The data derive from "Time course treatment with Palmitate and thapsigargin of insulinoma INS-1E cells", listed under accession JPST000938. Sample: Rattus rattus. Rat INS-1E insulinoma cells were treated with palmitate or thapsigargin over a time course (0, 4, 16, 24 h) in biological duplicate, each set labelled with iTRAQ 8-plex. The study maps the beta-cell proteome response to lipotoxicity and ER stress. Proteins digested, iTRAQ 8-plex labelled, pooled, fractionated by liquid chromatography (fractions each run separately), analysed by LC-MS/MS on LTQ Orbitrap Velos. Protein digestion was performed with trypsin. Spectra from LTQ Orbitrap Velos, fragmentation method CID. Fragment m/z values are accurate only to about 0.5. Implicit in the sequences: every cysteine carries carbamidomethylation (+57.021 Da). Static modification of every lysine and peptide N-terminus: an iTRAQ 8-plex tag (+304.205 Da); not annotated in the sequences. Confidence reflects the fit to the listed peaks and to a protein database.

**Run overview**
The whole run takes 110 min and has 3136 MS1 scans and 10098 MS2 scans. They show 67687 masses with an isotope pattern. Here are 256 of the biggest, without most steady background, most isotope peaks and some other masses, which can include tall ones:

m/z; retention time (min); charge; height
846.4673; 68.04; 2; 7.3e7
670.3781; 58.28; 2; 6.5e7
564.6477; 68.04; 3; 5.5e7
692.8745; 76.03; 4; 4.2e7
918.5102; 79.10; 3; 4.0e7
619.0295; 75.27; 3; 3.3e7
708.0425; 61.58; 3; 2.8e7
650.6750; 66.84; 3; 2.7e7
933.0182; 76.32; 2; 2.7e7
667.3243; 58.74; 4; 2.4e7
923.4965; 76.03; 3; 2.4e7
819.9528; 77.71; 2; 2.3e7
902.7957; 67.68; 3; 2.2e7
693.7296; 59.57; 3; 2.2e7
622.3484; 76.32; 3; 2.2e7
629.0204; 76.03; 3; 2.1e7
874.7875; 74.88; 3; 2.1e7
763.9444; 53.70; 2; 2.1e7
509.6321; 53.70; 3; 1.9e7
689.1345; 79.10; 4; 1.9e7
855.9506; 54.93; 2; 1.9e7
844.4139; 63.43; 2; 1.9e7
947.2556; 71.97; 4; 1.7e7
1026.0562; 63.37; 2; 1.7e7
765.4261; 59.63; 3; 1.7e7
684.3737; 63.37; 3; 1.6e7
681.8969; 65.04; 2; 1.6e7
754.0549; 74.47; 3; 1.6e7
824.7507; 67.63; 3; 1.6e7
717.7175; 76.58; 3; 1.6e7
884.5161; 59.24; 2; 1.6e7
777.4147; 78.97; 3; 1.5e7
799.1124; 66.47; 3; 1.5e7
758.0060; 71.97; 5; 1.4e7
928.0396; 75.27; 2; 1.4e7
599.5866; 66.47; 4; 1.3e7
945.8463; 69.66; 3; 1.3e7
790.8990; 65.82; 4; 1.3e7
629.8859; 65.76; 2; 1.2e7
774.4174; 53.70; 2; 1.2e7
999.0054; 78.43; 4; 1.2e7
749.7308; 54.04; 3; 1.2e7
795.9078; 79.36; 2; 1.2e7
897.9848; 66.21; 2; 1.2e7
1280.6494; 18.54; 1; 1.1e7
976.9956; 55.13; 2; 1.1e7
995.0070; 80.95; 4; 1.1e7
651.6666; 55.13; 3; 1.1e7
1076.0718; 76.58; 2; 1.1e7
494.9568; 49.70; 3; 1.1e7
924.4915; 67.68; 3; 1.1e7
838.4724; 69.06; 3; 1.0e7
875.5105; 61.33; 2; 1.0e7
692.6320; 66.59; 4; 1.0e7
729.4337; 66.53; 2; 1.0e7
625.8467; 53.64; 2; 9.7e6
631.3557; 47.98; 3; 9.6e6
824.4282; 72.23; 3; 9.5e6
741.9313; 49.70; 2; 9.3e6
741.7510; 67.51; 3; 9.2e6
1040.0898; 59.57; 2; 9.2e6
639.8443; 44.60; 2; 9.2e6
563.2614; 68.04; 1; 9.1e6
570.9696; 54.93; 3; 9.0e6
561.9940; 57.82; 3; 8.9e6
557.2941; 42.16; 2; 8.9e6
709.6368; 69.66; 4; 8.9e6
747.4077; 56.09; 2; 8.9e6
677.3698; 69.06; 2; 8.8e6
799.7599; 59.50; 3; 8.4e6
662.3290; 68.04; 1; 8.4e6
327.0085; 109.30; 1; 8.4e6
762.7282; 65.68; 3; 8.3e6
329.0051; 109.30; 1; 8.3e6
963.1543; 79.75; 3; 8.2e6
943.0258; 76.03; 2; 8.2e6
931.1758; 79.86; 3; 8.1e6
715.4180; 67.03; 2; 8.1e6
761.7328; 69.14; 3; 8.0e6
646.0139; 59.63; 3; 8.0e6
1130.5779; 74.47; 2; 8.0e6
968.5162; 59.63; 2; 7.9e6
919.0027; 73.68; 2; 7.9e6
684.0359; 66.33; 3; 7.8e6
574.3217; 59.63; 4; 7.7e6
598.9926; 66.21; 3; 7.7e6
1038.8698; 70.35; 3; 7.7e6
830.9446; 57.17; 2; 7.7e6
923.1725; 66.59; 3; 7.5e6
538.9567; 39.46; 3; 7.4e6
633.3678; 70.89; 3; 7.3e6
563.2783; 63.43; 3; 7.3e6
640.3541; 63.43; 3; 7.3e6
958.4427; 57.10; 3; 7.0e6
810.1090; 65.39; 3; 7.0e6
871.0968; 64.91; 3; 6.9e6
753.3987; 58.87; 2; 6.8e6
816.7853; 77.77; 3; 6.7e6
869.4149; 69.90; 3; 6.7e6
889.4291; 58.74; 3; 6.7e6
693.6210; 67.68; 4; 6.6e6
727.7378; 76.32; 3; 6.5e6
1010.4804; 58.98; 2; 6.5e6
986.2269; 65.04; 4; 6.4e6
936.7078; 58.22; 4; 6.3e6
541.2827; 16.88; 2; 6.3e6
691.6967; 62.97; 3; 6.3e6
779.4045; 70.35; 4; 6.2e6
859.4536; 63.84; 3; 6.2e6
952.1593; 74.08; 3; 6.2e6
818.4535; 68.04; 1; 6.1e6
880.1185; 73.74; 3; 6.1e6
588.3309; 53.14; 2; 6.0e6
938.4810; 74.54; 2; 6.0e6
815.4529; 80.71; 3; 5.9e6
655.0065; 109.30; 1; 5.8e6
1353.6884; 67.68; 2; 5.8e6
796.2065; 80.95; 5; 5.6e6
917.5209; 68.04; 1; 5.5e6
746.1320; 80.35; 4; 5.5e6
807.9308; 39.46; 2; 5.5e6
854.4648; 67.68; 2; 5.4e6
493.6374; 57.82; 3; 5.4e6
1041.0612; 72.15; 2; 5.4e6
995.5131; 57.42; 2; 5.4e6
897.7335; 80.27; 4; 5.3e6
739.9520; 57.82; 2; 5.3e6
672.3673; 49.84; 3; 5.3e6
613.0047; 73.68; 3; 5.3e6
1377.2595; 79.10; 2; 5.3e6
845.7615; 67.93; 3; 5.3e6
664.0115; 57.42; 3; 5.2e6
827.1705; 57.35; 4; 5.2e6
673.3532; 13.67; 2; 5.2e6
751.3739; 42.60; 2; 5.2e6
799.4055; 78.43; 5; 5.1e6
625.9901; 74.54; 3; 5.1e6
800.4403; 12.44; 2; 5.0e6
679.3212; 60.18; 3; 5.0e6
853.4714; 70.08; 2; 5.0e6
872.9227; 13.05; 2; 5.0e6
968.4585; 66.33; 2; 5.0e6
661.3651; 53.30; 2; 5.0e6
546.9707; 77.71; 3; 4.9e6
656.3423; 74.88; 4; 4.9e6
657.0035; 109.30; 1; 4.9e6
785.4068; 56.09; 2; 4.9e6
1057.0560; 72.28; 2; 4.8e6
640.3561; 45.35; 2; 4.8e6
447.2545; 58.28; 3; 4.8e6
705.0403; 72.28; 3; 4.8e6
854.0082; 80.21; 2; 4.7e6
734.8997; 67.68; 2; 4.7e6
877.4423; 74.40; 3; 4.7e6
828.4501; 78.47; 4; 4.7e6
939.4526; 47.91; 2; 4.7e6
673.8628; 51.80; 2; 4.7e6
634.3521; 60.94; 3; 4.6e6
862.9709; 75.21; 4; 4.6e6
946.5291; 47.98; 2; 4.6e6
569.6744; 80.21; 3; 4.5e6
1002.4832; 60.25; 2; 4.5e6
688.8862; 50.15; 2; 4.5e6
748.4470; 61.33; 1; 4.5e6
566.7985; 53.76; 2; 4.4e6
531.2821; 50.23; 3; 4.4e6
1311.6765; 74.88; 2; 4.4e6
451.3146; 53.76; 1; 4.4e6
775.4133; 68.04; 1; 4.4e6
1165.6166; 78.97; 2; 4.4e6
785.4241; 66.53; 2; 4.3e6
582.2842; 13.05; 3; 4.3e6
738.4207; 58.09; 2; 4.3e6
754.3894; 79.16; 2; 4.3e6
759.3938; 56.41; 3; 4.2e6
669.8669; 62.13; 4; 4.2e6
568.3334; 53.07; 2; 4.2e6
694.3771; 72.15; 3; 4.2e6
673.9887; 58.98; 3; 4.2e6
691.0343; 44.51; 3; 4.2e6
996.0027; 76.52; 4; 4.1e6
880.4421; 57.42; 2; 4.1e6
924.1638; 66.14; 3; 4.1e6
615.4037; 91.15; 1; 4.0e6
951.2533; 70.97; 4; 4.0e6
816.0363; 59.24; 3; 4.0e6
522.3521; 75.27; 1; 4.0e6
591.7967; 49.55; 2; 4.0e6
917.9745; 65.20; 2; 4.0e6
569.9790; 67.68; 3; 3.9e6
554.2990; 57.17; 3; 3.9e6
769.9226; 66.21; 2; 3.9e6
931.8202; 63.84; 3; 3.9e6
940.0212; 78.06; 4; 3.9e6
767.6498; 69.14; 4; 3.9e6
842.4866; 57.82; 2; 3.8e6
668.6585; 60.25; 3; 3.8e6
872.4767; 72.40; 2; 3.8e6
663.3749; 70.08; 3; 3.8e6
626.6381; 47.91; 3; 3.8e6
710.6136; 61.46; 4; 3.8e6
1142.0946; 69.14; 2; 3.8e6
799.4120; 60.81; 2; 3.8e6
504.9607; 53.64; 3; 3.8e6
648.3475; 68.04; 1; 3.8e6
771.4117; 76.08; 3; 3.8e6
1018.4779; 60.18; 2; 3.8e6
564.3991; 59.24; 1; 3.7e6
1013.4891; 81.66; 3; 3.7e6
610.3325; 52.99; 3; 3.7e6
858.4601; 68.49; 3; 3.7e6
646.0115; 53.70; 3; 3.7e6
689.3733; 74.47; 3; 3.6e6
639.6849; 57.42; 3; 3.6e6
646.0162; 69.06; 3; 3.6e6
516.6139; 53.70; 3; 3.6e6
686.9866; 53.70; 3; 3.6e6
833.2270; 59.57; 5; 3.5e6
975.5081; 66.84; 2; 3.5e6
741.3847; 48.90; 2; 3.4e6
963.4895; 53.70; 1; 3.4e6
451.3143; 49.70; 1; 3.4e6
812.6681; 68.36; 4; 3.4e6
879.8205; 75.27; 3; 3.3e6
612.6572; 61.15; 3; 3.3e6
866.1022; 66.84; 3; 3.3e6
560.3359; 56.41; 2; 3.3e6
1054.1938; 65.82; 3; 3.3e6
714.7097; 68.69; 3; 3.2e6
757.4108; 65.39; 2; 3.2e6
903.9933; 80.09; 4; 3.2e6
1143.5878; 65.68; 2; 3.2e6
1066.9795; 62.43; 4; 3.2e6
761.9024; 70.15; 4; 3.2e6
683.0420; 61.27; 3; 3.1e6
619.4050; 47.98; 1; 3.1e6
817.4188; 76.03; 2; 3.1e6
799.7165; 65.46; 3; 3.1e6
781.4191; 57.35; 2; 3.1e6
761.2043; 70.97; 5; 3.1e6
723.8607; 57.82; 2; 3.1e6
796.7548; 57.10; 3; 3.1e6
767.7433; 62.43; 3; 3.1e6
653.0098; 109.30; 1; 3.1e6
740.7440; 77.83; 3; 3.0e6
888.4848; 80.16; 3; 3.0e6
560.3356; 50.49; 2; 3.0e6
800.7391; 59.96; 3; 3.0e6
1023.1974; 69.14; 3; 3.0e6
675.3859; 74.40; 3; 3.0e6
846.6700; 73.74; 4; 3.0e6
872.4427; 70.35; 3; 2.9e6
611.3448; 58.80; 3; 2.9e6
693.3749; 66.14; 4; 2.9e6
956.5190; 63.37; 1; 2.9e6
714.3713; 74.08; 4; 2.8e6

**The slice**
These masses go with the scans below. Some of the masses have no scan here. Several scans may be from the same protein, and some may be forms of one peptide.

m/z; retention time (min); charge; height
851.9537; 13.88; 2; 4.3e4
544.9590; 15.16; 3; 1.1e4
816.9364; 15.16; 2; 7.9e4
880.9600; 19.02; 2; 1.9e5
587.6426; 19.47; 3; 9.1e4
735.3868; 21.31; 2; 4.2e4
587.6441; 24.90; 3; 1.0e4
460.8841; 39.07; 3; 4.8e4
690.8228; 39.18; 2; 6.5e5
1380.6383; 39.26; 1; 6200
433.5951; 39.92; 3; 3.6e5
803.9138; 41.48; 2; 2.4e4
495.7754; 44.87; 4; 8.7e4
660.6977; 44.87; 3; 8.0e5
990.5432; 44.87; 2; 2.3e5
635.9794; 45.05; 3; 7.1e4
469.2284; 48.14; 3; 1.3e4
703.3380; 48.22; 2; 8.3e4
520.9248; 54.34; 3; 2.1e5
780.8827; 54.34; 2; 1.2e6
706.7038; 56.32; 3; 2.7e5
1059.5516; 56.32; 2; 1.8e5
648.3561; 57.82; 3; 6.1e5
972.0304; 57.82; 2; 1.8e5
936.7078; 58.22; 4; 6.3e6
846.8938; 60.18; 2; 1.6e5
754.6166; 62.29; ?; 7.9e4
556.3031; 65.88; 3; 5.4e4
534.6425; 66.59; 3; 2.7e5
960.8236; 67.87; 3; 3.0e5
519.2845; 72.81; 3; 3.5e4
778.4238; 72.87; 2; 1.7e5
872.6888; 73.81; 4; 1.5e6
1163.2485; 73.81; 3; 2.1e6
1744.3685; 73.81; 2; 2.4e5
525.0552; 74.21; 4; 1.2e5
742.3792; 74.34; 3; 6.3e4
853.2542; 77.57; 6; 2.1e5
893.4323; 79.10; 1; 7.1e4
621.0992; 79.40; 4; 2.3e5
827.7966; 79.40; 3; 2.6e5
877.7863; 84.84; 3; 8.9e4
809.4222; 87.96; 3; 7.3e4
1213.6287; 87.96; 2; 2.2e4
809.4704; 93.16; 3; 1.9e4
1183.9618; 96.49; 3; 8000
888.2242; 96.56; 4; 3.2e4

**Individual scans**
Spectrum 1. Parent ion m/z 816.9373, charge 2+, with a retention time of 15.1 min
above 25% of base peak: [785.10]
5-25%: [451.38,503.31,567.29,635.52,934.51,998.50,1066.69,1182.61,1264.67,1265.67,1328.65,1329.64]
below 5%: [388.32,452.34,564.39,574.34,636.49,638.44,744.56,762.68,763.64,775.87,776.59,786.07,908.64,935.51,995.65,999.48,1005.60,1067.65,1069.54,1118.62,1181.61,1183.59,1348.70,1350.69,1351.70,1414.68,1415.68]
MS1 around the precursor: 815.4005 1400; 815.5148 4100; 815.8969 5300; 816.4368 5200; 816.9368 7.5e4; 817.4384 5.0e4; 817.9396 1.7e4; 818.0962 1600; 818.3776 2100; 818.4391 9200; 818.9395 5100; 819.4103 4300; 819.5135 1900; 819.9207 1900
ID: M(ox)DASTGDAIK - 99%
What each peak is: 451.38 is y1, 564.39 is y2, 635.52 is y3, 908.64 is y6, 995.65 is y7, 1066.69 is y8, 1181.61 is y9, 452.34 is b1, 567.29 is b2, 638.44 is b3, 998.50 is b7, 1069.54 is b8, 1182.61 is b9, 636.49 is y3 13C, 999.48 is b7 13C, 1067.65 is y8 13C, 1183.59 is b9 13C

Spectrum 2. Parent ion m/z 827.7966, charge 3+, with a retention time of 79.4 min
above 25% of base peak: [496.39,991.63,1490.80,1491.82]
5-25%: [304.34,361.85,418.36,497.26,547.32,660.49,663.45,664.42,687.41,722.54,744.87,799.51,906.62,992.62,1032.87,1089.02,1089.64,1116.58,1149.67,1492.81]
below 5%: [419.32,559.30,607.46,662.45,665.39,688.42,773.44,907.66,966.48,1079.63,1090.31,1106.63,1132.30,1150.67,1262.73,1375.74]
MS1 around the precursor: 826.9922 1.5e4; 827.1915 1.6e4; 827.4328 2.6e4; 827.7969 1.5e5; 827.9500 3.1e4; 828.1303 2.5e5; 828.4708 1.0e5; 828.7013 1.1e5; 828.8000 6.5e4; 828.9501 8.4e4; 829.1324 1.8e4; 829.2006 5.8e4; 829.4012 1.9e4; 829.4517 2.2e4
ID: IELFVGGELIDPGDDRK - 99%
What each peak is: 607.46 is y2, 304.34 is y2 2+, 722.54 is y3, 361.85 is y3 2+, 991.63 is y6, 496.39 is y6 2+, 1106.63 is y7, 559.30 is y13 3+, 1032.87 is y16 2+, 418.36 is b1, 547.32 is b2, 660.49 is b3, 906.62 is b5, 1149.67 is b8, 1262.73 is b9, 1375.74 is b10, 1490.80 is b11, 1089.64 is y7-NH3, 907.66 is b5 13C, 992.62 is y6 13C, 1150.67 is b8 13C, 1491.82 is b11 13C

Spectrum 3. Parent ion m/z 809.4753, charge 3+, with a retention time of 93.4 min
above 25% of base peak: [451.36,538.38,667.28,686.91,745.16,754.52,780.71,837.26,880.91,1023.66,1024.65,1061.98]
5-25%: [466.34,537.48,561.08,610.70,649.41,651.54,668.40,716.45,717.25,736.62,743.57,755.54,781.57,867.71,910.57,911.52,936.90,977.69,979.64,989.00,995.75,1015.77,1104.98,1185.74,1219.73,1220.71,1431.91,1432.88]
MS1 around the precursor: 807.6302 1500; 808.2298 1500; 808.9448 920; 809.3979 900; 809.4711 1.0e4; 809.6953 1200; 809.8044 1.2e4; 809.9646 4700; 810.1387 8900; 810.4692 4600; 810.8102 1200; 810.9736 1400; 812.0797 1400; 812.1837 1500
ID: DEFTIIPVLVGALSESK - 90%
What each peak is: 451.36 is y1, 538.38 is y2, 754.52 is y4, 867.71 is y5, 910.57 is b5, 1023.66 is b6, 561.08 is b7 2+, 1219.73 is b8, 610.70 is b8 2+, 1431.91 is b10, 716.45 is b10 2+, 745.16 is b11 2+, 780.71 is b12 2+, 837.26 is b13 2+, 880.91 is b14 2+, 989.00 is b16 2+, 649.41 is y3-H2O, 977.69 is y7-H2O, 979.64 is b16-H2O 2+, 667.28 is b9 2+ or y3, 755.54 is y4 13C, 911.52 is b5 13C, 1024.65 is b6 13C, 1220.71 is b8 13C, 1432.88 is b10 13C

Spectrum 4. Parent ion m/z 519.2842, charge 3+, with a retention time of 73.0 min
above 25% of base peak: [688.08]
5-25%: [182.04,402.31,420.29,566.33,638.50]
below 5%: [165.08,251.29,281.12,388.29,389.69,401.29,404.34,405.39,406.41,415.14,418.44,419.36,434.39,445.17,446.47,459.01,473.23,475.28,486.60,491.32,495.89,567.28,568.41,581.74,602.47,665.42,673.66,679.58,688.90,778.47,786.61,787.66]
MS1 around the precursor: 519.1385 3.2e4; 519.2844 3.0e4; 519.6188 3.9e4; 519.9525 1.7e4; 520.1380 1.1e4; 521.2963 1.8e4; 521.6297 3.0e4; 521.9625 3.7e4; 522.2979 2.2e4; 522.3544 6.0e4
ID: WSEALVLYDR - 90%; PAESSDVDK - 5%
Different peptides fit this precursor.
What each peak is (best match): 566.33 is y4, 491.32 is b1, 495.89 is b6 2+, 679.58 is a3, 567.28 is y4 13C

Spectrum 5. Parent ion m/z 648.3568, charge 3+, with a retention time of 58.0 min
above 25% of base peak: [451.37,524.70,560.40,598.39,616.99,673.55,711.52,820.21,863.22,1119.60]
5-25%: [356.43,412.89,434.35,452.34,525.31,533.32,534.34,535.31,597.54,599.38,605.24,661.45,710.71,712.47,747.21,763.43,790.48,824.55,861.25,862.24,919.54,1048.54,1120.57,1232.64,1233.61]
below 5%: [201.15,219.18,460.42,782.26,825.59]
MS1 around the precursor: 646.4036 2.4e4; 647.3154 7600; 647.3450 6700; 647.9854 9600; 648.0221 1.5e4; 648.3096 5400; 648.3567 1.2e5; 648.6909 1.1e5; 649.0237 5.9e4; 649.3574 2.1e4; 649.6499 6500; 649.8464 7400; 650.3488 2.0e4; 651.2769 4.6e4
ID: ENLEEEAIIM(ox)K - 99%
What each peak is: 451.37 is y1, 598.39 is y2, 711.52 is y3, 356.43 is y3 2+, 824.55 is y4, 412.89 is y4 2+, 661.45 is b3, 790.48 is b4, 919.54 is b5, 460.42 is b5 2+, 1048.54 is b6, 524.70 is b6 2+, 1119.60 is b7, 560.40 is b7 2+, 1232.64 is b8, 616.99 is b8 2+, 673.55 is b9 2+, 747.21 is b10 2+, 452.34 is y1 13C, 599.38 is y2 13C, 712.47 is y3 13C, 825.59 is y4 13C, 1120.57 is b7 13C, 1233.61 is b8 13C

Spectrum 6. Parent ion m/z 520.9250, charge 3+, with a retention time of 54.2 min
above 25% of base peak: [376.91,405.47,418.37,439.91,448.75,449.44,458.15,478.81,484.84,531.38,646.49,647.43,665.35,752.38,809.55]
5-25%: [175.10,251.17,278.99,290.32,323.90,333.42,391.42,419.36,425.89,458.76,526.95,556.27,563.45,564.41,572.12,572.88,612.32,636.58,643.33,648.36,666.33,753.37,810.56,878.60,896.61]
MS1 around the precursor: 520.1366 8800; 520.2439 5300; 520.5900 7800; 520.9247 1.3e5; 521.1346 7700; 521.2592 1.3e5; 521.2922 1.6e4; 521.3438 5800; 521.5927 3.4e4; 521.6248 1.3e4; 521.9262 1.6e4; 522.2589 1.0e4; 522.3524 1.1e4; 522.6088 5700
ID: ILDYSCSQDR - 99%
What each peak is: 175.10 is y1, 290.32 is y2, 665.35 is y5, 333.42 is y5 2+, 752.38 is y6, 376.91 is y6 2+, 458.15 is y7 2+, 531.38 is b2, 646.49 is b3, 809.55 is b4, 405.47 is b4 2+, 896.61 is b5, 448.75 is b5 2+, 636.58 is b8 2+, 878.60 is b5-H2O, 439.91 is b5-H2O 2+, 418.37 is b1 or y3, 563.45 is b7-H2O 2+ or y9-H2O 2+, 572.12 is y9 2+ or b7 2+, 647.43 is b3 13C, 666.33 is y5 13C, 753.37 is y6 13C, 810.56 is b4 13C

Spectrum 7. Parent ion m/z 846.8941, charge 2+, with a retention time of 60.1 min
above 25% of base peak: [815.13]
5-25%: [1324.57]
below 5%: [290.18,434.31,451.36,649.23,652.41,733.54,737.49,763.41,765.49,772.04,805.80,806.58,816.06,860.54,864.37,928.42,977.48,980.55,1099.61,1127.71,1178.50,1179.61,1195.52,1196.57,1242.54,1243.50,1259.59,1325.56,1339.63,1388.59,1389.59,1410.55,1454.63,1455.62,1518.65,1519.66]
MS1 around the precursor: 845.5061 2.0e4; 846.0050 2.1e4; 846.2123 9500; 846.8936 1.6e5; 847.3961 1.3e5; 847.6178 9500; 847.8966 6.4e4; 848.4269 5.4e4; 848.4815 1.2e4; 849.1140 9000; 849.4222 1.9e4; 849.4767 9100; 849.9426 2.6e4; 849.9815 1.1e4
ID: EW(diox)LTNFM(ox)EDR - 40%; anything else - 60%
What each peak is: 290.18 is y2, 434.31 is b1, 652.41 is b2, 765.49 is b3, 980.55 is b5, 1127.71 is b6, 1518.65 is b9, 1242.54 is y9-NH3, 737.49 is a3, 1243.50 is y9-NH3 13C, 1519.66 is b9 13C

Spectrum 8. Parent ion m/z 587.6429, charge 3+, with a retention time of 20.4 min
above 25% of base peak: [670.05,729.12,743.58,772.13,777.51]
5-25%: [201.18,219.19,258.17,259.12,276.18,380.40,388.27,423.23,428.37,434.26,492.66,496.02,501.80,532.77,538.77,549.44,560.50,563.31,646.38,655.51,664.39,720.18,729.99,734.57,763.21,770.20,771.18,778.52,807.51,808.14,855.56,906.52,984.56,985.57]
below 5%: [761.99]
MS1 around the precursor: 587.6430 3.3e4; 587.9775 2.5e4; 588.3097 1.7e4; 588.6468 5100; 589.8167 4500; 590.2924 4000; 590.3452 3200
ID: EETIEKM(ox)QE - 99%
What each peak is: 276.18 is y2, 423.23 is y3, 855.56 is y4, 428.37 is y4 2+, 984.56 is y5, 492.66 is y5 2+, 549.44 is y6 2+, 434.26 is b1, 563.31 is b2, 777.51 is b4, 906.52 is b5, 670.05 is b6 2+, 743.58 is b7 2+, 807.51 is b8 2+, 258.17 is y2-H2O, 655.51 is y8-H2O 2+, 646.38 is b3-H2O, 380.40 is b4-H2O 2+, 734.57 is b7-H2O 2+, 664.39 is b3 or y8 2+, 778.52 is b4 13C, 985.57 is y5 13C

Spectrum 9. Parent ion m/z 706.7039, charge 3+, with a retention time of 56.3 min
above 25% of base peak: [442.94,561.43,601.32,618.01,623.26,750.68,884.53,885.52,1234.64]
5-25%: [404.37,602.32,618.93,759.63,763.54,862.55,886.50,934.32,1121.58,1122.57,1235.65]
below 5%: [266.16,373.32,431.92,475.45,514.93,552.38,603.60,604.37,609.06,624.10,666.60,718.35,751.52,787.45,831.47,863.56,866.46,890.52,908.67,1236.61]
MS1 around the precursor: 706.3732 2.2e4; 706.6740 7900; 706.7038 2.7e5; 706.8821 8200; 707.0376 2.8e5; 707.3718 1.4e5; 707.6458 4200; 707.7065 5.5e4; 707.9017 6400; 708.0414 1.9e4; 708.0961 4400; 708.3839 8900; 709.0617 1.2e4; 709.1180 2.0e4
ID: VNSSAVSDGLPSVPAEER - 90%
What each peak is: 601.32 is y5, 787.45 is y7, 884.53 is y8, 442.94 is y8 2+, 404.37 is b1, 763.54 is b5, 862.55 is b6, 1121.58 is b9, 561.43 is b9 2+, 1234.64 is b10, 618.01 is b10 2+, 666.60 is b11 2+, 759.63 is b13 2+, 866.46 is y8-H2O, 552.38 is b9-H2O 2+, 609.06 is b10-H2O 2+, 750.68 is b13-H2O 2+, 602.32 is y5 13C, 863.56 is b6 13C, 885.52 is y8 13C, 1122.57 is b9 13C, 1235.65 is b10 13C

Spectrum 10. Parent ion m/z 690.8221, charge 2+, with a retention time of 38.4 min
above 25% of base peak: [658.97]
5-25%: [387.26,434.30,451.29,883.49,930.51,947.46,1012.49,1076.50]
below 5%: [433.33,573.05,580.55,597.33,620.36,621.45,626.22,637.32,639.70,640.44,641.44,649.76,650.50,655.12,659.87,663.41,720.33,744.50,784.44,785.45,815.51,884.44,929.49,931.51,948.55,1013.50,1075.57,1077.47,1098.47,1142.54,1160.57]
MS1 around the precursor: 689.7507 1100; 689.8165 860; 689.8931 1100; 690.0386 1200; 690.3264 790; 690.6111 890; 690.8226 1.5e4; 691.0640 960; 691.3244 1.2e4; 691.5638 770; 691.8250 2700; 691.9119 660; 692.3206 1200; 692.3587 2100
ID: EYFADM(ox)ER - 99%
What each peak is: 451.29 is y3, 637.32 is y5, 784.44 is y6, 947.46 is y7, 434.30 is b1, 597.33 is b2, 744.50 is b3, 815.51 is b4, 930.51 is b5, 620.36 is y5-NH3, 785.45 is y6 13C, 931.51 is b5 13C, 948.55 is y7 13C

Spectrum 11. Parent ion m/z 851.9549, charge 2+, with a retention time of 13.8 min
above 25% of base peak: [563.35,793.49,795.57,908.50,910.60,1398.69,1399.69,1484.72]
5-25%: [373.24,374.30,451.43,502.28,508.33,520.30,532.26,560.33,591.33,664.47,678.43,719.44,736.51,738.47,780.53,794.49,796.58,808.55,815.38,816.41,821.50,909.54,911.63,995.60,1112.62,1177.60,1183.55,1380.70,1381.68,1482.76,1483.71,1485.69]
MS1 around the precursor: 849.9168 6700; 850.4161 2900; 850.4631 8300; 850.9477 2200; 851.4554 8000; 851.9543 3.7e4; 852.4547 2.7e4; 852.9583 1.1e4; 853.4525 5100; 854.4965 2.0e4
ID: SQASDDSSLGK - 99%
What each peak is: 451.43 is y1, 508.33 is y2, 795.57 is y5, 910.60 is y6, 1112.62 is y8, 1183.55 is y9, 520.30 is b2, 591.33 is b3, 678.43 is b4, 793.49 is b5, 908.50 is b6, 995.60 is b7, 502.28 is b2-H2O, 1177.60 is b9-H2O, 563.35 is a3, 794.49 is b5 13C, 796.58 is y5 13C, 909.54 is b6 13C, 911.63 is y6 13C

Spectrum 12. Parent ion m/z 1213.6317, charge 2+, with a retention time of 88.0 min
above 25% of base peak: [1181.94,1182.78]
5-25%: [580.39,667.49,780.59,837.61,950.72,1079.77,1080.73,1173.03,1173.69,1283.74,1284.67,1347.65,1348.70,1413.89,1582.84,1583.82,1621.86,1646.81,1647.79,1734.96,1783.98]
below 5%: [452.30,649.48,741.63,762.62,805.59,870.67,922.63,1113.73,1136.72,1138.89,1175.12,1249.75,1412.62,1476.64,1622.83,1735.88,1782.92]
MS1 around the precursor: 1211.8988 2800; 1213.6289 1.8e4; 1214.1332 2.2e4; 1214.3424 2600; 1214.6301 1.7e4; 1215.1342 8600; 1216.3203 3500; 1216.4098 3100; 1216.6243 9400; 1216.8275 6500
ID: FQSLGLEGLNEEIAM(ox)ELGR - 99%
What each peak is: 805.59 is y7, 1347.65 is y12, 1476.64 is y13, 1646.81 is y15, 452.30 is b1, 580.39 is b2, 667.49 is b3, 780.59 is b4, 837.61 is b5, 950.72 is b6, 1079.77 is b7, 1136.72 is b8, 1249.75 is b9, 1621.86 is b12, 1734.96 is b13, 649.48 is b3-H2O, 762.62 is b4-H2O, 922.63 is a6, 1080.73 is b7 13C, 1348.70 is y12 13C, 1622.83 is b12 13C, 1735.88 is b13 13C

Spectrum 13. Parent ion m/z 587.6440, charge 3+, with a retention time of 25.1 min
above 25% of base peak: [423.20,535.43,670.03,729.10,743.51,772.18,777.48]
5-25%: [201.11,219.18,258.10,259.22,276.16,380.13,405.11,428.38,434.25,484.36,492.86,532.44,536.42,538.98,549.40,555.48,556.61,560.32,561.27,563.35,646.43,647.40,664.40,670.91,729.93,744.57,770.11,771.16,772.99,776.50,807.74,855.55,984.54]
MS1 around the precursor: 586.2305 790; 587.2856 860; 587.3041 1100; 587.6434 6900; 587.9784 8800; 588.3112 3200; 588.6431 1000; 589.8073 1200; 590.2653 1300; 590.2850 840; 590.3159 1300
Same precursor as scan 8, but 5 min later. Shared peaks include that scan's b8 2+, y2, y3, y4, y4 2+, y5, y5 2+ and y6 2+.
ID: EETIEKM(ox)QE - 99%
What each peak is: 276.16 is y2, 423.20 is y3, 855.55 is y4, 428.38 is y4 2+, 984.54 is y5, 492.86 is y5 2+, 549.40 is y6 2+, 434.25 is b1, 563.35 is b2, 777.48 is b4, 670.03 is b6 2+, 743.51 is b7 2+, 807.74 is b8 2+, 646.43 is b3-H2O, 535.43 is a2, 664.40 is b3 or y8 2+

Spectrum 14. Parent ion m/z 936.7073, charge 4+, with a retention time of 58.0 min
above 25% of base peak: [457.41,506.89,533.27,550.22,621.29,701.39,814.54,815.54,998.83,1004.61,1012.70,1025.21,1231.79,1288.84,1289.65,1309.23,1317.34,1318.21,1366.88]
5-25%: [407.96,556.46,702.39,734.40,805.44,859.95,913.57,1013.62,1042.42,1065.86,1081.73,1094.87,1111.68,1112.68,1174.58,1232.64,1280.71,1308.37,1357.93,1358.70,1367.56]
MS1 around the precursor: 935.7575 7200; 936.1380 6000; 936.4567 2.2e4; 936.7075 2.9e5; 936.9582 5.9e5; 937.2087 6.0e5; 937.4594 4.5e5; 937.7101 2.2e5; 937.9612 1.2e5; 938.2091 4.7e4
ID: unassigned

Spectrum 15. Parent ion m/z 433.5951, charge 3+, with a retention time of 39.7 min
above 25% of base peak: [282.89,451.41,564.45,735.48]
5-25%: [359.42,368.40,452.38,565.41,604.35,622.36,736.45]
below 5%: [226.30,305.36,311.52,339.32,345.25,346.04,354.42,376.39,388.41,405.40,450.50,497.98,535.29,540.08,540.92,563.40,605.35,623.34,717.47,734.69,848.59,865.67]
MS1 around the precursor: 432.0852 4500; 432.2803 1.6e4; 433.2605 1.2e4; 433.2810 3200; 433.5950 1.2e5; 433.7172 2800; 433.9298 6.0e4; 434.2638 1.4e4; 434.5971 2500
ID: AMGGNLK - 70%; ALMGGGGK - 10%; anything else - 20%
Different peptides fit this precursor.
What each peak is (best match): 451.41 is y1, 564.45 is y2, 376.39 is b1, 848.59 is b6, 717.47 is b5-H2O, 282.89 is y2 2+ or b3 2+, 359.42 is b5-H2O 2+ or y4-H2O 2+, 368.40 is b5 2+ or y4 2+, 735.48 is b5 or y4, 452.38 is y1 13C, 565.41 is y2 13C

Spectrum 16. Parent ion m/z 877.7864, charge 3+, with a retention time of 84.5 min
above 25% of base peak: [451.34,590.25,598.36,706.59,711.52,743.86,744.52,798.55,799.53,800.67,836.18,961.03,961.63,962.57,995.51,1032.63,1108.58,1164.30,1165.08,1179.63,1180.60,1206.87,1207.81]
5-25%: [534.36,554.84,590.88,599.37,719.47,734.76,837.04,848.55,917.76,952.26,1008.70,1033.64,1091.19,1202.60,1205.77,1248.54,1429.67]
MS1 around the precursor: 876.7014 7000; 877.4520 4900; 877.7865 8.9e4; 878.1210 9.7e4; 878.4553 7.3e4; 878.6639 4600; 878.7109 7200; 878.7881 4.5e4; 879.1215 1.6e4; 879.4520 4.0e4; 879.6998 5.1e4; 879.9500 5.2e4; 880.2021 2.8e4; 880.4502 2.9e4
ID: EDAVEM(ox)LASYGLAYSLM(ox)K - 99%
What each peak is: 451.34 is y1, 598.36 is y2, 711.52 is y3, 798.55 is y4, 961.63 is y5, 1032.63 is y6, 1202.60 is y8, 719.47 is b4, 848.55 is b5, 995.51 is b6, 1108.58 is b7, 554.84 is b7 2+, 1179.63 is b8, 1429.67 is b10, 743.86 is b11 2+, 800.67 is b12 2+, 836.18 is b13 2+, 917.76 is b14 2+, 961.03 is b15 2+, 1091.19 is b17 2+, 706.59 is b10-H2O 2+, 952.26 is b15-H2O 2+, 1008.70 is b16-H2O 2+, 599.37 is y2 13C, 799.53 is y4 13C, 962.57 is y5 13C, 1033.64 is y6 13C, 1180.60 is b8 13C

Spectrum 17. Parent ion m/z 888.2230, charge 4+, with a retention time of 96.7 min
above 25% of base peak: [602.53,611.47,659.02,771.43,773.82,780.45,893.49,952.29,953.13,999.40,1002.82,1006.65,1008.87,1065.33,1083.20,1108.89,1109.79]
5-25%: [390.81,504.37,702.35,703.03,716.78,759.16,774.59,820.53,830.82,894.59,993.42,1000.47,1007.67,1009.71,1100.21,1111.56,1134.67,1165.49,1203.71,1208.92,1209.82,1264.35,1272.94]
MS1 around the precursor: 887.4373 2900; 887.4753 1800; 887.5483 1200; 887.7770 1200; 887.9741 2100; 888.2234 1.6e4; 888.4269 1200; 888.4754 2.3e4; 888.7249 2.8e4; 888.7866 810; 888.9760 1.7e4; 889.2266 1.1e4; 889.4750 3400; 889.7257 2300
ID: VDNM(ox)IIQSISLLDQLDKDINTFSM(ox)R - 99%
What each peak is: 771.43 is y6, 999.40 is y8, 952.29 is y13 2+, 1008.87 is y14 2+, 1065.33 is y15 2+, 1108.89 is y16 2+, 1165.49 is y17 2+, 1208.92 is y18 2+, 1272.94 is y19 2+, 780.45 is b4, 390.81 is b4 2+, 893.49 is b5, 1006.65 is b6, 1134.67 is b7, 611.47 is b8 2+, 1002.82 is b15 2+, 1203.71 is b8-H2O, 1000.47 is y8 13C, 1007.67 is b6 13C

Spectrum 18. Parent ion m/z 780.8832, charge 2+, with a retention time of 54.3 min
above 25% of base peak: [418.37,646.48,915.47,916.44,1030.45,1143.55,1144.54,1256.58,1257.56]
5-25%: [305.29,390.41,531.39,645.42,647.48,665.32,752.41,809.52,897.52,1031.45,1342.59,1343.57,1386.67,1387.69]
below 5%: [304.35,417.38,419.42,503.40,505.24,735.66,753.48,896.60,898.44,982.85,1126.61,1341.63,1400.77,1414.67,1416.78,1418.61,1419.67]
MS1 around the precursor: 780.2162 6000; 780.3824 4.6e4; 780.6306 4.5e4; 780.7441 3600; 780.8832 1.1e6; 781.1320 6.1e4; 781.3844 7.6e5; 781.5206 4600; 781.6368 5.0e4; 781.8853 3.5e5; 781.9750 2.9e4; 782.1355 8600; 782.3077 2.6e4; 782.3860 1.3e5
Same neutral mass as scan 6, at another charge and at about the same time. Recurring here: that scan's b2, b3, b4, b5, y5 and y6.
ID: ILDYSCSQDR - 99%
What each peak is: 505.24 is y4, 665.32 is y5, 752.41 is y6, 915.47 is y7, 1030.45 is y8, 1143.55 is y9, 418.37 is b1, 531.39 is b2, 646.48 is b3, 809.52 is b4, 896.60 is b5, 1386.67 is b9, 897.52 is y7-H2O, 390.41 is a1, 503.40 is a2, 419.42 is b1 13C, 647.48 is b3 13C, 753.48 is y6 13C, 916.44 is y7 13C, 1031.45 is y8 13C, 1144.54 is y9 13C, 1387.69 is b9 13C

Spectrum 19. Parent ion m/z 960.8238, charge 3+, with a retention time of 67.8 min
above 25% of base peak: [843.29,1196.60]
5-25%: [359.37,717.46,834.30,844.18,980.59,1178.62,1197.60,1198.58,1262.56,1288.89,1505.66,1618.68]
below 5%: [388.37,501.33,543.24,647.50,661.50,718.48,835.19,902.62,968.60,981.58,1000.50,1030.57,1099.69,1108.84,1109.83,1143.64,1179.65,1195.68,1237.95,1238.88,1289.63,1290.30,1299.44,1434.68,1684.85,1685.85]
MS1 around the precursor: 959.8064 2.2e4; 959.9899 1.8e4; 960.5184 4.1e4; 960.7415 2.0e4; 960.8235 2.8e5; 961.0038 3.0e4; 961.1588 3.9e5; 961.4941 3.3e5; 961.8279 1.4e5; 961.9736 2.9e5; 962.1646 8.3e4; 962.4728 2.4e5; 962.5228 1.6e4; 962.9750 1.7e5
ID: TLQW(diox)DTDPSVLQLQSDSELGRR - 40%; anything else - 60%
What each peak is: 388.37 is y3, 717.46 is y6, 359.37 is y6 2+, 1288.89 is y11, 1684.85 is y15, 843.29 is y15 2+, 647.50 is b3, 980.59 is b5, 1196.60 is b7, 1030.57 is y9-NH3, 1143.64 is y10-NH3, 834.30 is y15-H2O 2+, 1178.62 is b7-H2O, 718.48 is y6 13C, 1197.60 is b7 13C, 1685.85 is y15 13C

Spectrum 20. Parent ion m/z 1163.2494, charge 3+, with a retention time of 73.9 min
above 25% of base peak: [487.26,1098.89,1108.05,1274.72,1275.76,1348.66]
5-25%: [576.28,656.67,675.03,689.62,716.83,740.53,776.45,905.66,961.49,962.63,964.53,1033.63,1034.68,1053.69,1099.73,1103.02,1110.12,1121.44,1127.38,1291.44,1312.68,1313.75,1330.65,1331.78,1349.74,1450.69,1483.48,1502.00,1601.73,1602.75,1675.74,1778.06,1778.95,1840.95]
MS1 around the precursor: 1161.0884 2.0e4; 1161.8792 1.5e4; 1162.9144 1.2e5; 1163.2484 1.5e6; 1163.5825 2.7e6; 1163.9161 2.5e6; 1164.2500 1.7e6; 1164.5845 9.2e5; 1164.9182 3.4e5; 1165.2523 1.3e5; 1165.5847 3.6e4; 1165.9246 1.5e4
ID: TVAISDAAQLPQDYCTTPGGTLFSTTPGGTR - 90%
What each peak is: 487.26 is y5, 1348.66 is y14, 675.03 is y14 2+, 576.28 is b3, 962.63 is b7, 1033.63 is b8, 1274.72 is b10, 1778.06 is b14, 1450.69 is b25 2+, 1330.65 is y14-H2O, 1483.48 is y29-H2O 2+, 1110.12 is b18-H2O 2+, 689.62 is b4 or y7, 776.45 is y8 or b5, 1275.76 is b10 13C, 1331.78 is y14-H2O 13C, 1349.74 is y14 13C, 1778.95 is b14 13C

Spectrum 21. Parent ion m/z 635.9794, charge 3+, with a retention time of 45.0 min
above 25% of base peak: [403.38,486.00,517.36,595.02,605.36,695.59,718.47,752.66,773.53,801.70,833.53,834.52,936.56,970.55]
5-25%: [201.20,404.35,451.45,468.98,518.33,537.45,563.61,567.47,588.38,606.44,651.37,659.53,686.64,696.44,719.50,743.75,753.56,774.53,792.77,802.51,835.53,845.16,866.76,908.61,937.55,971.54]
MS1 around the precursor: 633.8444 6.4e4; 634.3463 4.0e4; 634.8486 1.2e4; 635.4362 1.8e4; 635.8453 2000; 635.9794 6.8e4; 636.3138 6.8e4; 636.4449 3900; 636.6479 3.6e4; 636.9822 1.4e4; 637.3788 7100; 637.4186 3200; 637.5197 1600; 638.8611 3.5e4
ID: PDAANYHDISDVER - 99%
What each peak is: 403.38 is y3, 518.33 is y4, 605.36 is y5, 718.47 is y6, 833.53 is y7, 970.55 is y8, 486.00 is y8 2+, 567.47 is y9 2+, 695.59 is y12 2+, 517.36 is b2, 588.38 is b3, 659.53 is b4, 773.53 is b5, 936.56 is b6, 468.98 is b6 2+, 537.45 is b7 2+, 595.02 is b8 2+, 752.66 is b11 2+, 866.76 is b13 2+, 404.35 is y3 13C, 606.44 is y5 13C, 719.50 is y6 13C, 774.53 is b5 13C, 834.52 is y7 13C, 937.55 is b6 13C, 971.54 is y8 13C

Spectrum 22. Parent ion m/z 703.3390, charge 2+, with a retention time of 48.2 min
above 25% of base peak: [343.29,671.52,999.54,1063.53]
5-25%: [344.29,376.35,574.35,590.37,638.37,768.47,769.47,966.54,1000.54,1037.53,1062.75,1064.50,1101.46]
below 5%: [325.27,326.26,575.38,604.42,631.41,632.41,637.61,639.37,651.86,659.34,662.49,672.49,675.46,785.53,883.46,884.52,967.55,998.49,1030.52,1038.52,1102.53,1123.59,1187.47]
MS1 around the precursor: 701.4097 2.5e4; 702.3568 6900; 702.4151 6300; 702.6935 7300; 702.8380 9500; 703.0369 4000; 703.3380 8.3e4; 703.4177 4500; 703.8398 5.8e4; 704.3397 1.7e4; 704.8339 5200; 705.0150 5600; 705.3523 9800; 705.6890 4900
ID: AM(ox)DFYDPAR - 99%
What each peak is: 343.29 is y3, 768.47 is y6, 883.46 is y7, 1030.52 is y8, 376.35 is b1, 638.37 is b3, 785.53 is b4, 1063.53 is b6, 325.27 is y3-H2O, 604.42 is y5-NH3, 639.37 is b3 13C, 769.47 is y6 13C, 1064.50 is b6 13C

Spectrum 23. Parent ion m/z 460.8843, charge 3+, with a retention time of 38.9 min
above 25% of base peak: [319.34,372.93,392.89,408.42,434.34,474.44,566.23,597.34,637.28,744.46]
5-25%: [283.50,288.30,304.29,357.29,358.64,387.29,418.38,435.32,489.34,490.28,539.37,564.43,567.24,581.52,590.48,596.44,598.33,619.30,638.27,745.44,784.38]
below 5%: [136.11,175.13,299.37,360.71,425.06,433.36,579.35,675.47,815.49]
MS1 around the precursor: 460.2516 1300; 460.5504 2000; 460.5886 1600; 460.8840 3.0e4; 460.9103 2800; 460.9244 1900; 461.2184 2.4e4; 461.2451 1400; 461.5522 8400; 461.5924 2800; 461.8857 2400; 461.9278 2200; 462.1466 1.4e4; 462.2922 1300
Same neutral mass as scan 10, at another charge. Recurring here: scan 10's b1, b2, b3, b4, y5 and y6.
ID: EYFADM(ox)ER - 99%
What each peak is: 175.13 is y1, 304.29 is y2, 566.23 is y4, 283.50 is y4 2+, 637.28 is y5, 319.34 is y5 2+, 784.38 is y6, 392.89 is y6 2+, 474.44 is y7 2+, 434.34 is b1, 597.34 is b2, 744.46 is b3, 372.93 is b3 2+, 815.49 is b4, 408.42 is b4 2+, 539.37 is b6 2+, 619.30 is y5-H2O, 579.35 is b2-H2O, 136.11 is immonium Y, 435.32 is b1 13C, 567.24 is y4 13C, 598.33 is b2 13C, 638.27 is y5 13C, 745.44 is b3 13C

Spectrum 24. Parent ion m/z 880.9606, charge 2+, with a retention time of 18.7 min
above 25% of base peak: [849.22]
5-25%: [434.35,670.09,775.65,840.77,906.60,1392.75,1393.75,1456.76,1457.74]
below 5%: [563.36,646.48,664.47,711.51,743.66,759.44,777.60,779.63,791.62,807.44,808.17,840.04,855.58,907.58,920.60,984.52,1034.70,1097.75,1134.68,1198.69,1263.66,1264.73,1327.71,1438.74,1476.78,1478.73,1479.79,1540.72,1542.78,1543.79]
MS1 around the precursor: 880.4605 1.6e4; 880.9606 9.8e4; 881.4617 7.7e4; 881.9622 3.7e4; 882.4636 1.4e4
The same neutral mass as scan 8, at another charge, but 2 min earlier. The peaks in common include that scan's b1, b2, b4, b5, y4 and y5.
ID: EETIEKM(ox)QE - 99%
What each peak is: 855.58 is y4, 984.52 is y5, 1097.75 is y6, 1198.69 is y7, 1327.71 is y8, 434.35 is b1, 563.36 is b2, 664.47 is b3, 777.60 is b4, 906.60 is b5, 646.48 is b3-H2O, 759.44 is b4-H2O, 907.58 is b5 13C

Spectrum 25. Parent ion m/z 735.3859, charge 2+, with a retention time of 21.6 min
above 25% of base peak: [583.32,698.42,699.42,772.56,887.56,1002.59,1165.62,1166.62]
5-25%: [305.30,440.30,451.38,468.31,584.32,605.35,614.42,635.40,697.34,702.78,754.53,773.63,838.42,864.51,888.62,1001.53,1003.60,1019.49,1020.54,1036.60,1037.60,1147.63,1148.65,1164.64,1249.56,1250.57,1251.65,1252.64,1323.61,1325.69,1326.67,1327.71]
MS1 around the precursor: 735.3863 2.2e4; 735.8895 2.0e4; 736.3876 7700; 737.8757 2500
ID: YDDGTYK - 98%
What each peak is: 451.38 is y1, 614.42 is y2, 772.56 is y4, 887.56 is y5, 1002.59 is y6, 468.31 is b1, 583.32 is b2, 698.42 is b3, 1019.49 is b6, 754.53 is y4-H2O, 838.42 is b5-H2O, 1001.53 is b6-H2O, 440.30 is a1, 584.32 is b2 13C, 699.42 is b3 13C, 773.63 is y4 13C, 888.62 is y5 13C, 1003.60 is y6 13C

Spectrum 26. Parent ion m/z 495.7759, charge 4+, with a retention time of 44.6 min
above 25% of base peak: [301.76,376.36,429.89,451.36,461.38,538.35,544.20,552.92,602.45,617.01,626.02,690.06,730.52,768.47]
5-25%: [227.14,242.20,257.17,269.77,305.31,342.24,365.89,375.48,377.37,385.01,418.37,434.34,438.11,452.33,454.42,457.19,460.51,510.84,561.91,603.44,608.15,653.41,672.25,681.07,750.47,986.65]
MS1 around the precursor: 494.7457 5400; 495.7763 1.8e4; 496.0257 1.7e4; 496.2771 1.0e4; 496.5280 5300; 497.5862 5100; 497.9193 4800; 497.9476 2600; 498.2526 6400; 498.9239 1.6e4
ID: ALLQQQPEDDSK - 99%
What each peak is: 451.36 is y1, 538.35 is y2, 269.77 is y2 2+, 653.41 is y3, 768.47 is y4, 385.01 is y4 2+, 561.91 is y7 2+, 626.02 is y8 2+, 690.06 is y9 2+, 376.36 is b1, 602.45 is b3, 730.52 is b4, 365.89 is b4 2+, 429.89 is b5 2+, 986.65 is b6, 434.34 is y1-NH3, 750.47 is y4-H2O, 552.92 is y7-H2O 2+, 617.01 is y8-H2O 2+, 681.07 is y9-H2O 2+, 461.38 is a2, 377.37 is b1 13C, 452.33 is y1 13C, 603.44 is b3 13C

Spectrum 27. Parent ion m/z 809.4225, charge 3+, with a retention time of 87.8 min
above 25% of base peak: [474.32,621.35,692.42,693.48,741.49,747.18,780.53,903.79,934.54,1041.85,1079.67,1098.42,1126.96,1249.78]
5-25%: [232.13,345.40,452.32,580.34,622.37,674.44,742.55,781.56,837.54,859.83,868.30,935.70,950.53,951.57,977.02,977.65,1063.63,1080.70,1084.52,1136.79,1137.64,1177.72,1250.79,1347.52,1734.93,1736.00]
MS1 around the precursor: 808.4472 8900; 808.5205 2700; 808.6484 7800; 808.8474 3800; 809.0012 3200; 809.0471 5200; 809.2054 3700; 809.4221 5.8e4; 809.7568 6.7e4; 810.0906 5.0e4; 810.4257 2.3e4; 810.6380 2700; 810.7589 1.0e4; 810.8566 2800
Same neutral mass as scan 12, in a different charge state and at about the same time. The peaks in common include scan 12's b1, b4, b5, b6, b7, b8, b9 and b13.
ID: FQSLGLEGLNEEIAM(ox)ELGR - 99%
What each peak is: 232.13 is y2, 345.40 is y3, 474.32 is y4, 621.35 is y5, 692.42 is y6, 934.54 is y8, 1063.63 is y9, 1177.72 is y10, 452.32 is b1, 780.53 is b4, 837.54 is b5, 950.53 is b6, 1079.67 is b7, 1136.79 is b8, 1249.78 is b9, 747.18 is b11 2+, 1734.93 is b13, 868.30 is b13 2+, 903.79 is b14 2+, 977.02 is b15 2+, 1041.85 is b16 2+, 1098.42 is b17 2+, 1126.96 is b18 2+, 580.34 is b2 or y10-H2O 2+, 674.44 is y12 2+ or y6-H2O, 622.37 is y5 13C, 693.48 is y6 13C, 781.56 is b4 13C, 935.70 is y8 13C, 1080.70 is b7 13C, 1137.64 is b8 13C, 1250.79 is b9 13C, 1736.00 is b13 13C

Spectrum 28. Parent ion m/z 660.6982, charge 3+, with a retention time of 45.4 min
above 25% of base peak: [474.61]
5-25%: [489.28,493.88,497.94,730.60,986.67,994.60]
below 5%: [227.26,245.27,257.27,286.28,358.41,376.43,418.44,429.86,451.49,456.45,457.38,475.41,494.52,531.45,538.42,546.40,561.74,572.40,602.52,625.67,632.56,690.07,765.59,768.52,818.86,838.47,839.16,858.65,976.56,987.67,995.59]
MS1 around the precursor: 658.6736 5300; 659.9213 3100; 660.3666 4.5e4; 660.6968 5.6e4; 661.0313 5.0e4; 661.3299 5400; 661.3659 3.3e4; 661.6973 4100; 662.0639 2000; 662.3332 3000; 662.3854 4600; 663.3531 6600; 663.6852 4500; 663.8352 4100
The same neutral mass as scan 26, at another charge. The peaks in common include scan 26's b3, b4, b6, y1, y2 and y4.
ID: ALLQQQPEDDSK - 99%
What each peak is: 451.49 is y1, 538.42 is y2, 768.52 is y4, 994.60 is y6, 497.94 is y6 2+, 602.52 is b3, 730.60 is b4, 858.65 is b5, 986.67 is b6, 493.88 is b6 2+, 765.59 is b11 2+, 987.67 is b6 13C, 995.59 is y6 13C

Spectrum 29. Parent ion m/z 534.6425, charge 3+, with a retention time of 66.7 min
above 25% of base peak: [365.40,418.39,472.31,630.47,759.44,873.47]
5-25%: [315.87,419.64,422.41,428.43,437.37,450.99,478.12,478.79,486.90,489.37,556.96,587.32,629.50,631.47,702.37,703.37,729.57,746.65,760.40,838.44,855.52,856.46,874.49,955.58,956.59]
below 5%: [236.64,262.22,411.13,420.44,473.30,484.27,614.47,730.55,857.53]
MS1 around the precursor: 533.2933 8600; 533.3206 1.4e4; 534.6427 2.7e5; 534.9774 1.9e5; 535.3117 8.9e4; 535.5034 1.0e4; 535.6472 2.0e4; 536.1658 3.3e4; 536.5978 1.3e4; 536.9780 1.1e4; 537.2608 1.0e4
ID: LVIVNGDDPLSR - 99%
What each peak is: 262.22 is y2, 472.31 is y4, 236.64 is y4 2+, 587.32 is y5, 702.37 is y6, 759.44 is y7, 873.47 is y8, 437.37 is y8 2+, 486.90 is y9 2+, 418.39 is b1, 630.47 is b3, 315.87 is b3 2+, 729.57 is b4, 365.40 is b4 2+, 450.99 is b6 2+, 614.47 is b9 2+, 855.52 is y8-H2O, 856.46 is y8-NH3, 428.43 is y8-H2O 2+, 556.96 is b8-H2O 2+, 489.37 is a2, 473.30 is y4 13C, 631.47 is b3 13C, 703.37 is y6 13C, 730.55 is b4 13C, 760.40 is y7 13C, 857.53 is y8-NH3 13C, 874.49 is y8 13C

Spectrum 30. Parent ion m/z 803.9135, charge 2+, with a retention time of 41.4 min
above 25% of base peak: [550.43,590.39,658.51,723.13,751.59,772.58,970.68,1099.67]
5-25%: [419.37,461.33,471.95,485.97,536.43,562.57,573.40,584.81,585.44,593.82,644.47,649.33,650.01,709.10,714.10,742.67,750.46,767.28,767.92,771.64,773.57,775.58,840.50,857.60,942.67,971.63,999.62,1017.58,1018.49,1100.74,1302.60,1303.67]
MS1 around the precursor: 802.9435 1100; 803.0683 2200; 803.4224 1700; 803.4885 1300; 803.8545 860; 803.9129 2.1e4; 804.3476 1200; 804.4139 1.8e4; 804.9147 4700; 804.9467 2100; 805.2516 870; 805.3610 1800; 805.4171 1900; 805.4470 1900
ID: REPLGLESEEGS - 99%
What each peak is: 750.46 is y7, 1017.58 is y10, 461.33 is b1, 590.39 is b2, 857.60 is b5, 970.68 is b6, 485.97 is b6 2+, 1099.67 is b7, 550.43 is b7 2+, 658.51 is b9 2+, 723.13 is b10 2+, 751.59 is b11 2+, 999.62 is y10-H2O, 573.40 is b2-NH3, 840.50 is b5-NH3, 562.57 is a2, 772.58 is a4, 942.67 is a6, 971.63 is b6 13C, 1018.49 is y10 13C, 1100.74 is b7 13C

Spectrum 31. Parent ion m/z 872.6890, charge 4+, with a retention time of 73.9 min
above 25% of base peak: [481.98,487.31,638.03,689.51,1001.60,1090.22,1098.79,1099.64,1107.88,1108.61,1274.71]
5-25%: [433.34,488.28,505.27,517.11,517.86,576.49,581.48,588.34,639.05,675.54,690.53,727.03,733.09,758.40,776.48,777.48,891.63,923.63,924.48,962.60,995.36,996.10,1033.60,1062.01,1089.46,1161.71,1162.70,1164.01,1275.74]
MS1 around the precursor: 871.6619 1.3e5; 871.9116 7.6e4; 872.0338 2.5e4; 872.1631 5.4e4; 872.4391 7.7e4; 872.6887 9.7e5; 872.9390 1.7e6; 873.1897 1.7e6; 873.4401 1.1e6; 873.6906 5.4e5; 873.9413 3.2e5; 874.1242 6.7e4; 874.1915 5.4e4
Same neutral mass as scan 20, at another charge and at about the same time. The peaks in common include that scan's b3, b7, b8, b10 and y5.
ID: TVAISDAAQLPQDYCTTPGGTLFSTTPGGTR - 90%
What each peak is: 487.31 is y5, 588.34 is y6, 923.63 is y9, 995.36 is y19 2+, 1107.88 is y21 2+, 1164.01 is y22 2+, 505.27 is b2, 576.49 is b3, 891.63 is b6, 962.60 is b7, 481.98 is b7 2+, 1033.60 is b8, 1161.71 is b9, 1274.71 is b10, 638.03 is b10 2+, 1098.79 is y21-H2O 2+, 689.51 is y7 or b4, 758.40 is y8-H2O or b5-H2O, 776.48 is y8 or b5, 488.28 is y5 13C, 924.48 is y9 13C, 1162.70 is b9 13C, 1275.74 is b10 13C

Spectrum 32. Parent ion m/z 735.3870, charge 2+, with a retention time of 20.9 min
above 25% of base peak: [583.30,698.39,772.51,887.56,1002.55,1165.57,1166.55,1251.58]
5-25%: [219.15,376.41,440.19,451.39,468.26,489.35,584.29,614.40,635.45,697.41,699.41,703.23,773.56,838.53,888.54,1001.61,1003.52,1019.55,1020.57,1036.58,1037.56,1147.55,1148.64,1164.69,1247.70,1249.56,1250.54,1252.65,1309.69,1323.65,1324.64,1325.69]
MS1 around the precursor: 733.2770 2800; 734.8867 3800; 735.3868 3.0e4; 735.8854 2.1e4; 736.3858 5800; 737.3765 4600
The same precursor as scan 25. Shared peaks include that scan's b2, b3, b6, y1, y2, y4, y5 and y6.
ID: YDDGTYK - 98%
What each peak is: 451.39 is y1, 614.40 is y2, 772.51 is y4, 887.56 is y5, 1002.55 is y6, 468.26 is b1, 583.30 is b2, 698.39 is b3, 1019.55 is b6, 697.41 is y3-H2O, 838.53 is b5-H2O, 440.19 is a1, 584.29 is b2 13C, 699.41 is b3 13C, 773.56 is y4 13C, 888.54 is y5 13C, 1003.52 is y6 13C

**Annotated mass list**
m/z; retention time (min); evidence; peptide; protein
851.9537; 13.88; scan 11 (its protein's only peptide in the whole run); SQASDDSSLGK; Depdc5 (rests on one peptide)
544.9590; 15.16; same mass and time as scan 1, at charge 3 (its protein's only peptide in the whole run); M(ox)DASTGDAIK; Fermt2 (rests on one peptide)
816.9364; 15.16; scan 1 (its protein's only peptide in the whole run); M(ox)DASTGDAIK; Fermt2 (rests on one peptide)
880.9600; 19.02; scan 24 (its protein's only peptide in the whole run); EETIEKM(ox)QE; Rpl26 (rests on one peptide)
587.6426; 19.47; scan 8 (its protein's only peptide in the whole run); EETIEKM(ox)QE; Rpl26 (rests on one peptide)
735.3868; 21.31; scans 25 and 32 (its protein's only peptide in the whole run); YDDGTYK; Prex1 (rests on one peptide)
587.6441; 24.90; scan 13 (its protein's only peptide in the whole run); EETIEKM(ox)QE; Rpl26 (rests on one peptide)
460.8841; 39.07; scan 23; EYFADM(ox)ER; a variant or close relative of Top2a
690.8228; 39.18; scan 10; EYFADM(ox)ER; a variant or close relative of Top2a
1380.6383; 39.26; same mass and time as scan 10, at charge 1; EYFADM(ox)ER; a variant or close relative of Top2a
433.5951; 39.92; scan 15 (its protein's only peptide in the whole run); AMGGNLK (uncertain); Gtpbp2, if the peptide is right (rests on one peptide)
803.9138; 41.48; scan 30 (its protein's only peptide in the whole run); REPLGLESEEGS; Rnf25 (rests on one peptide)
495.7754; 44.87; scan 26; ALLQQQPEDDSK; Srp68
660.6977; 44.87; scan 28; ALLQQQPEDDSK; Srp68
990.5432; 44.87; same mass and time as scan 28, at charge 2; ALLQQQPEDDSK; Srp68
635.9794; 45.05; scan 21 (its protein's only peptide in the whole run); PDAANYHDISDVER; Ppa1 (rests on one peptide)
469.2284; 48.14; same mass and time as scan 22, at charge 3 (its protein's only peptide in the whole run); AM(ox)DFYDPAR; Papss2 (rests on one peptide)
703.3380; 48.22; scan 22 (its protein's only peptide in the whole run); AM(ox)DFYDPAR; Papss2 (rests on one peptide)
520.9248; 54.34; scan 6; ILDYSCSQDR; Usp9x
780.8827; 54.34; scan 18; ILDYSCSQDR; Usp9x
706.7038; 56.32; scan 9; VNSSAVSDGLPSVPAEER; Crybg3
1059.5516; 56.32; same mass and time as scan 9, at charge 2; VNSSAVSDGLPSVPAEER; Crybg3
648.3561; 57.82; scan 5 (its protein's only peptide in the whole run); ENLEEEAIIM(ox)K; Yjefn3 (rests on one peptide)
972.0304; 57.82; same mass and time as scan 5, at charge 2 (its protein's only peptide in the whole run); ENLEEEAIIM(ox)K; Yjefn3 (rests on one peptide)
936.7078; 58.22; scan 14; unlabelled; -
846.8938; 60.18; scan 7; EW(diox)LTNFM(ox)EDR (only a guess); Top2a, if the peptide is right
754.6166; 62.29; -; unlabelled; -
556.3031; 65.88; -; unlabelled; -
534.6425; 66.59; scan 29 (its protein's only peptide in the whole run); LVIVNGDDPLSR; Polr2a (rests on one peptide)
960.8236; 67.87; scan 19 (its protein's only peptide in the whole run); TLQW(diox)DTDPSVLQLQSDSELGRR (only a guess); Dync1i1, if the peptide is right (rests on one peptide)
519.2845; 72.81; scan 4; WSEALVLYDR; Srp68
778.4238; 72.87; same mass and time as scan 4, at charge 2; WSEALVLYDR; Srp68
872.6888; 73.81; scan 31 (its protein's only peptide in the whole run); TVAISDAAQLPQDYCTTPGGTLFSTTPGGTR; Eif4ebp2 (rests on one peptide)
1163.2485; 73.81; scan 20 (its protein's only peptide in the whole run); TVAISDAAQLPQDYCTTPGGTLFSTTPGGTR; Eif4ebp2 (rests on one peptide)
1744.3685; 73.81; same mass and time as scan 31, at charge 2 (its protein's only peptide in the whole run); TVAISDAAQLPQDYCTTPGGTLFSTTPGGTR; Eif4ebp2 (rests on one peptide)
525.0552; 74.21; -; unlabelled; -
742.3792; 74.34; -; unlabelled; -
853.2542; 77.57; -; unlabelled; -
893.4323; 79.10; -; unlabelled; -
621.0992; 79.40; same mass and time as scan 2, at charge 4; IELFVGGELIDPGDDRK; Usp9x
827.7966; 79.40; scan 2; IELFVGGELIDPGDDRK; Usp9x
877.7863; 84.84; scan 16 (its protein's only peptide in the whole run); EDAVEM(ox)LASYGLAYSLM(ox)K; Ankh (rests on one peptide)
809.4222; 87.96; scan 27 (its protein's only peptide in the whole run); FQSLGLEGLNEEIAM(ox)ELGR; Asnsd1 (rests on one peptide)
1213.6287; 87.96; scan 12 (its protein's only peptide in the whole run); FQSLGLEGLNEEIAM(ox)ELGR; Asnsd1 (rests on one peptide)
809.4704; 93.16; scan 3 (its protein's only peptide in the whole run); DEFTIIPVLVGALSESK; Memo1 (rests on one peptide)
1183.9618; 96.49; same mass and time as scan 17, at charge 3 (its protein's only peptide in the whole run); VDNM(ox)IIQSISLLDQLDKDINTFSM(ox)R; Nop56 (rests on one peptide)
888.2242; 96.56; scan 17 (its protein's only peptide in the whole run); VDNM(ox)IIQSISLLDQLDKDINTFSM(ox)R; Nop56 (rests on one peptide)

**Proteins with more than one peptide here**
- Scans 2, 6 and 18: 2 peptides of ubiquitinyl hydrolase 1 (Usp9x, A0A0G2K2C7, Rattus norvegicus). These scans cover residues 535-544 and 937-953 of its 2559 residues.
- Scans 4, 26 and 28: 2 peptides of Signal recognition particle subunit SRP68 (Srp68, A0A8I6G2B2, Rattus norvegicus). These scans cover residues 472-483 and 546-555 of its 693 residues.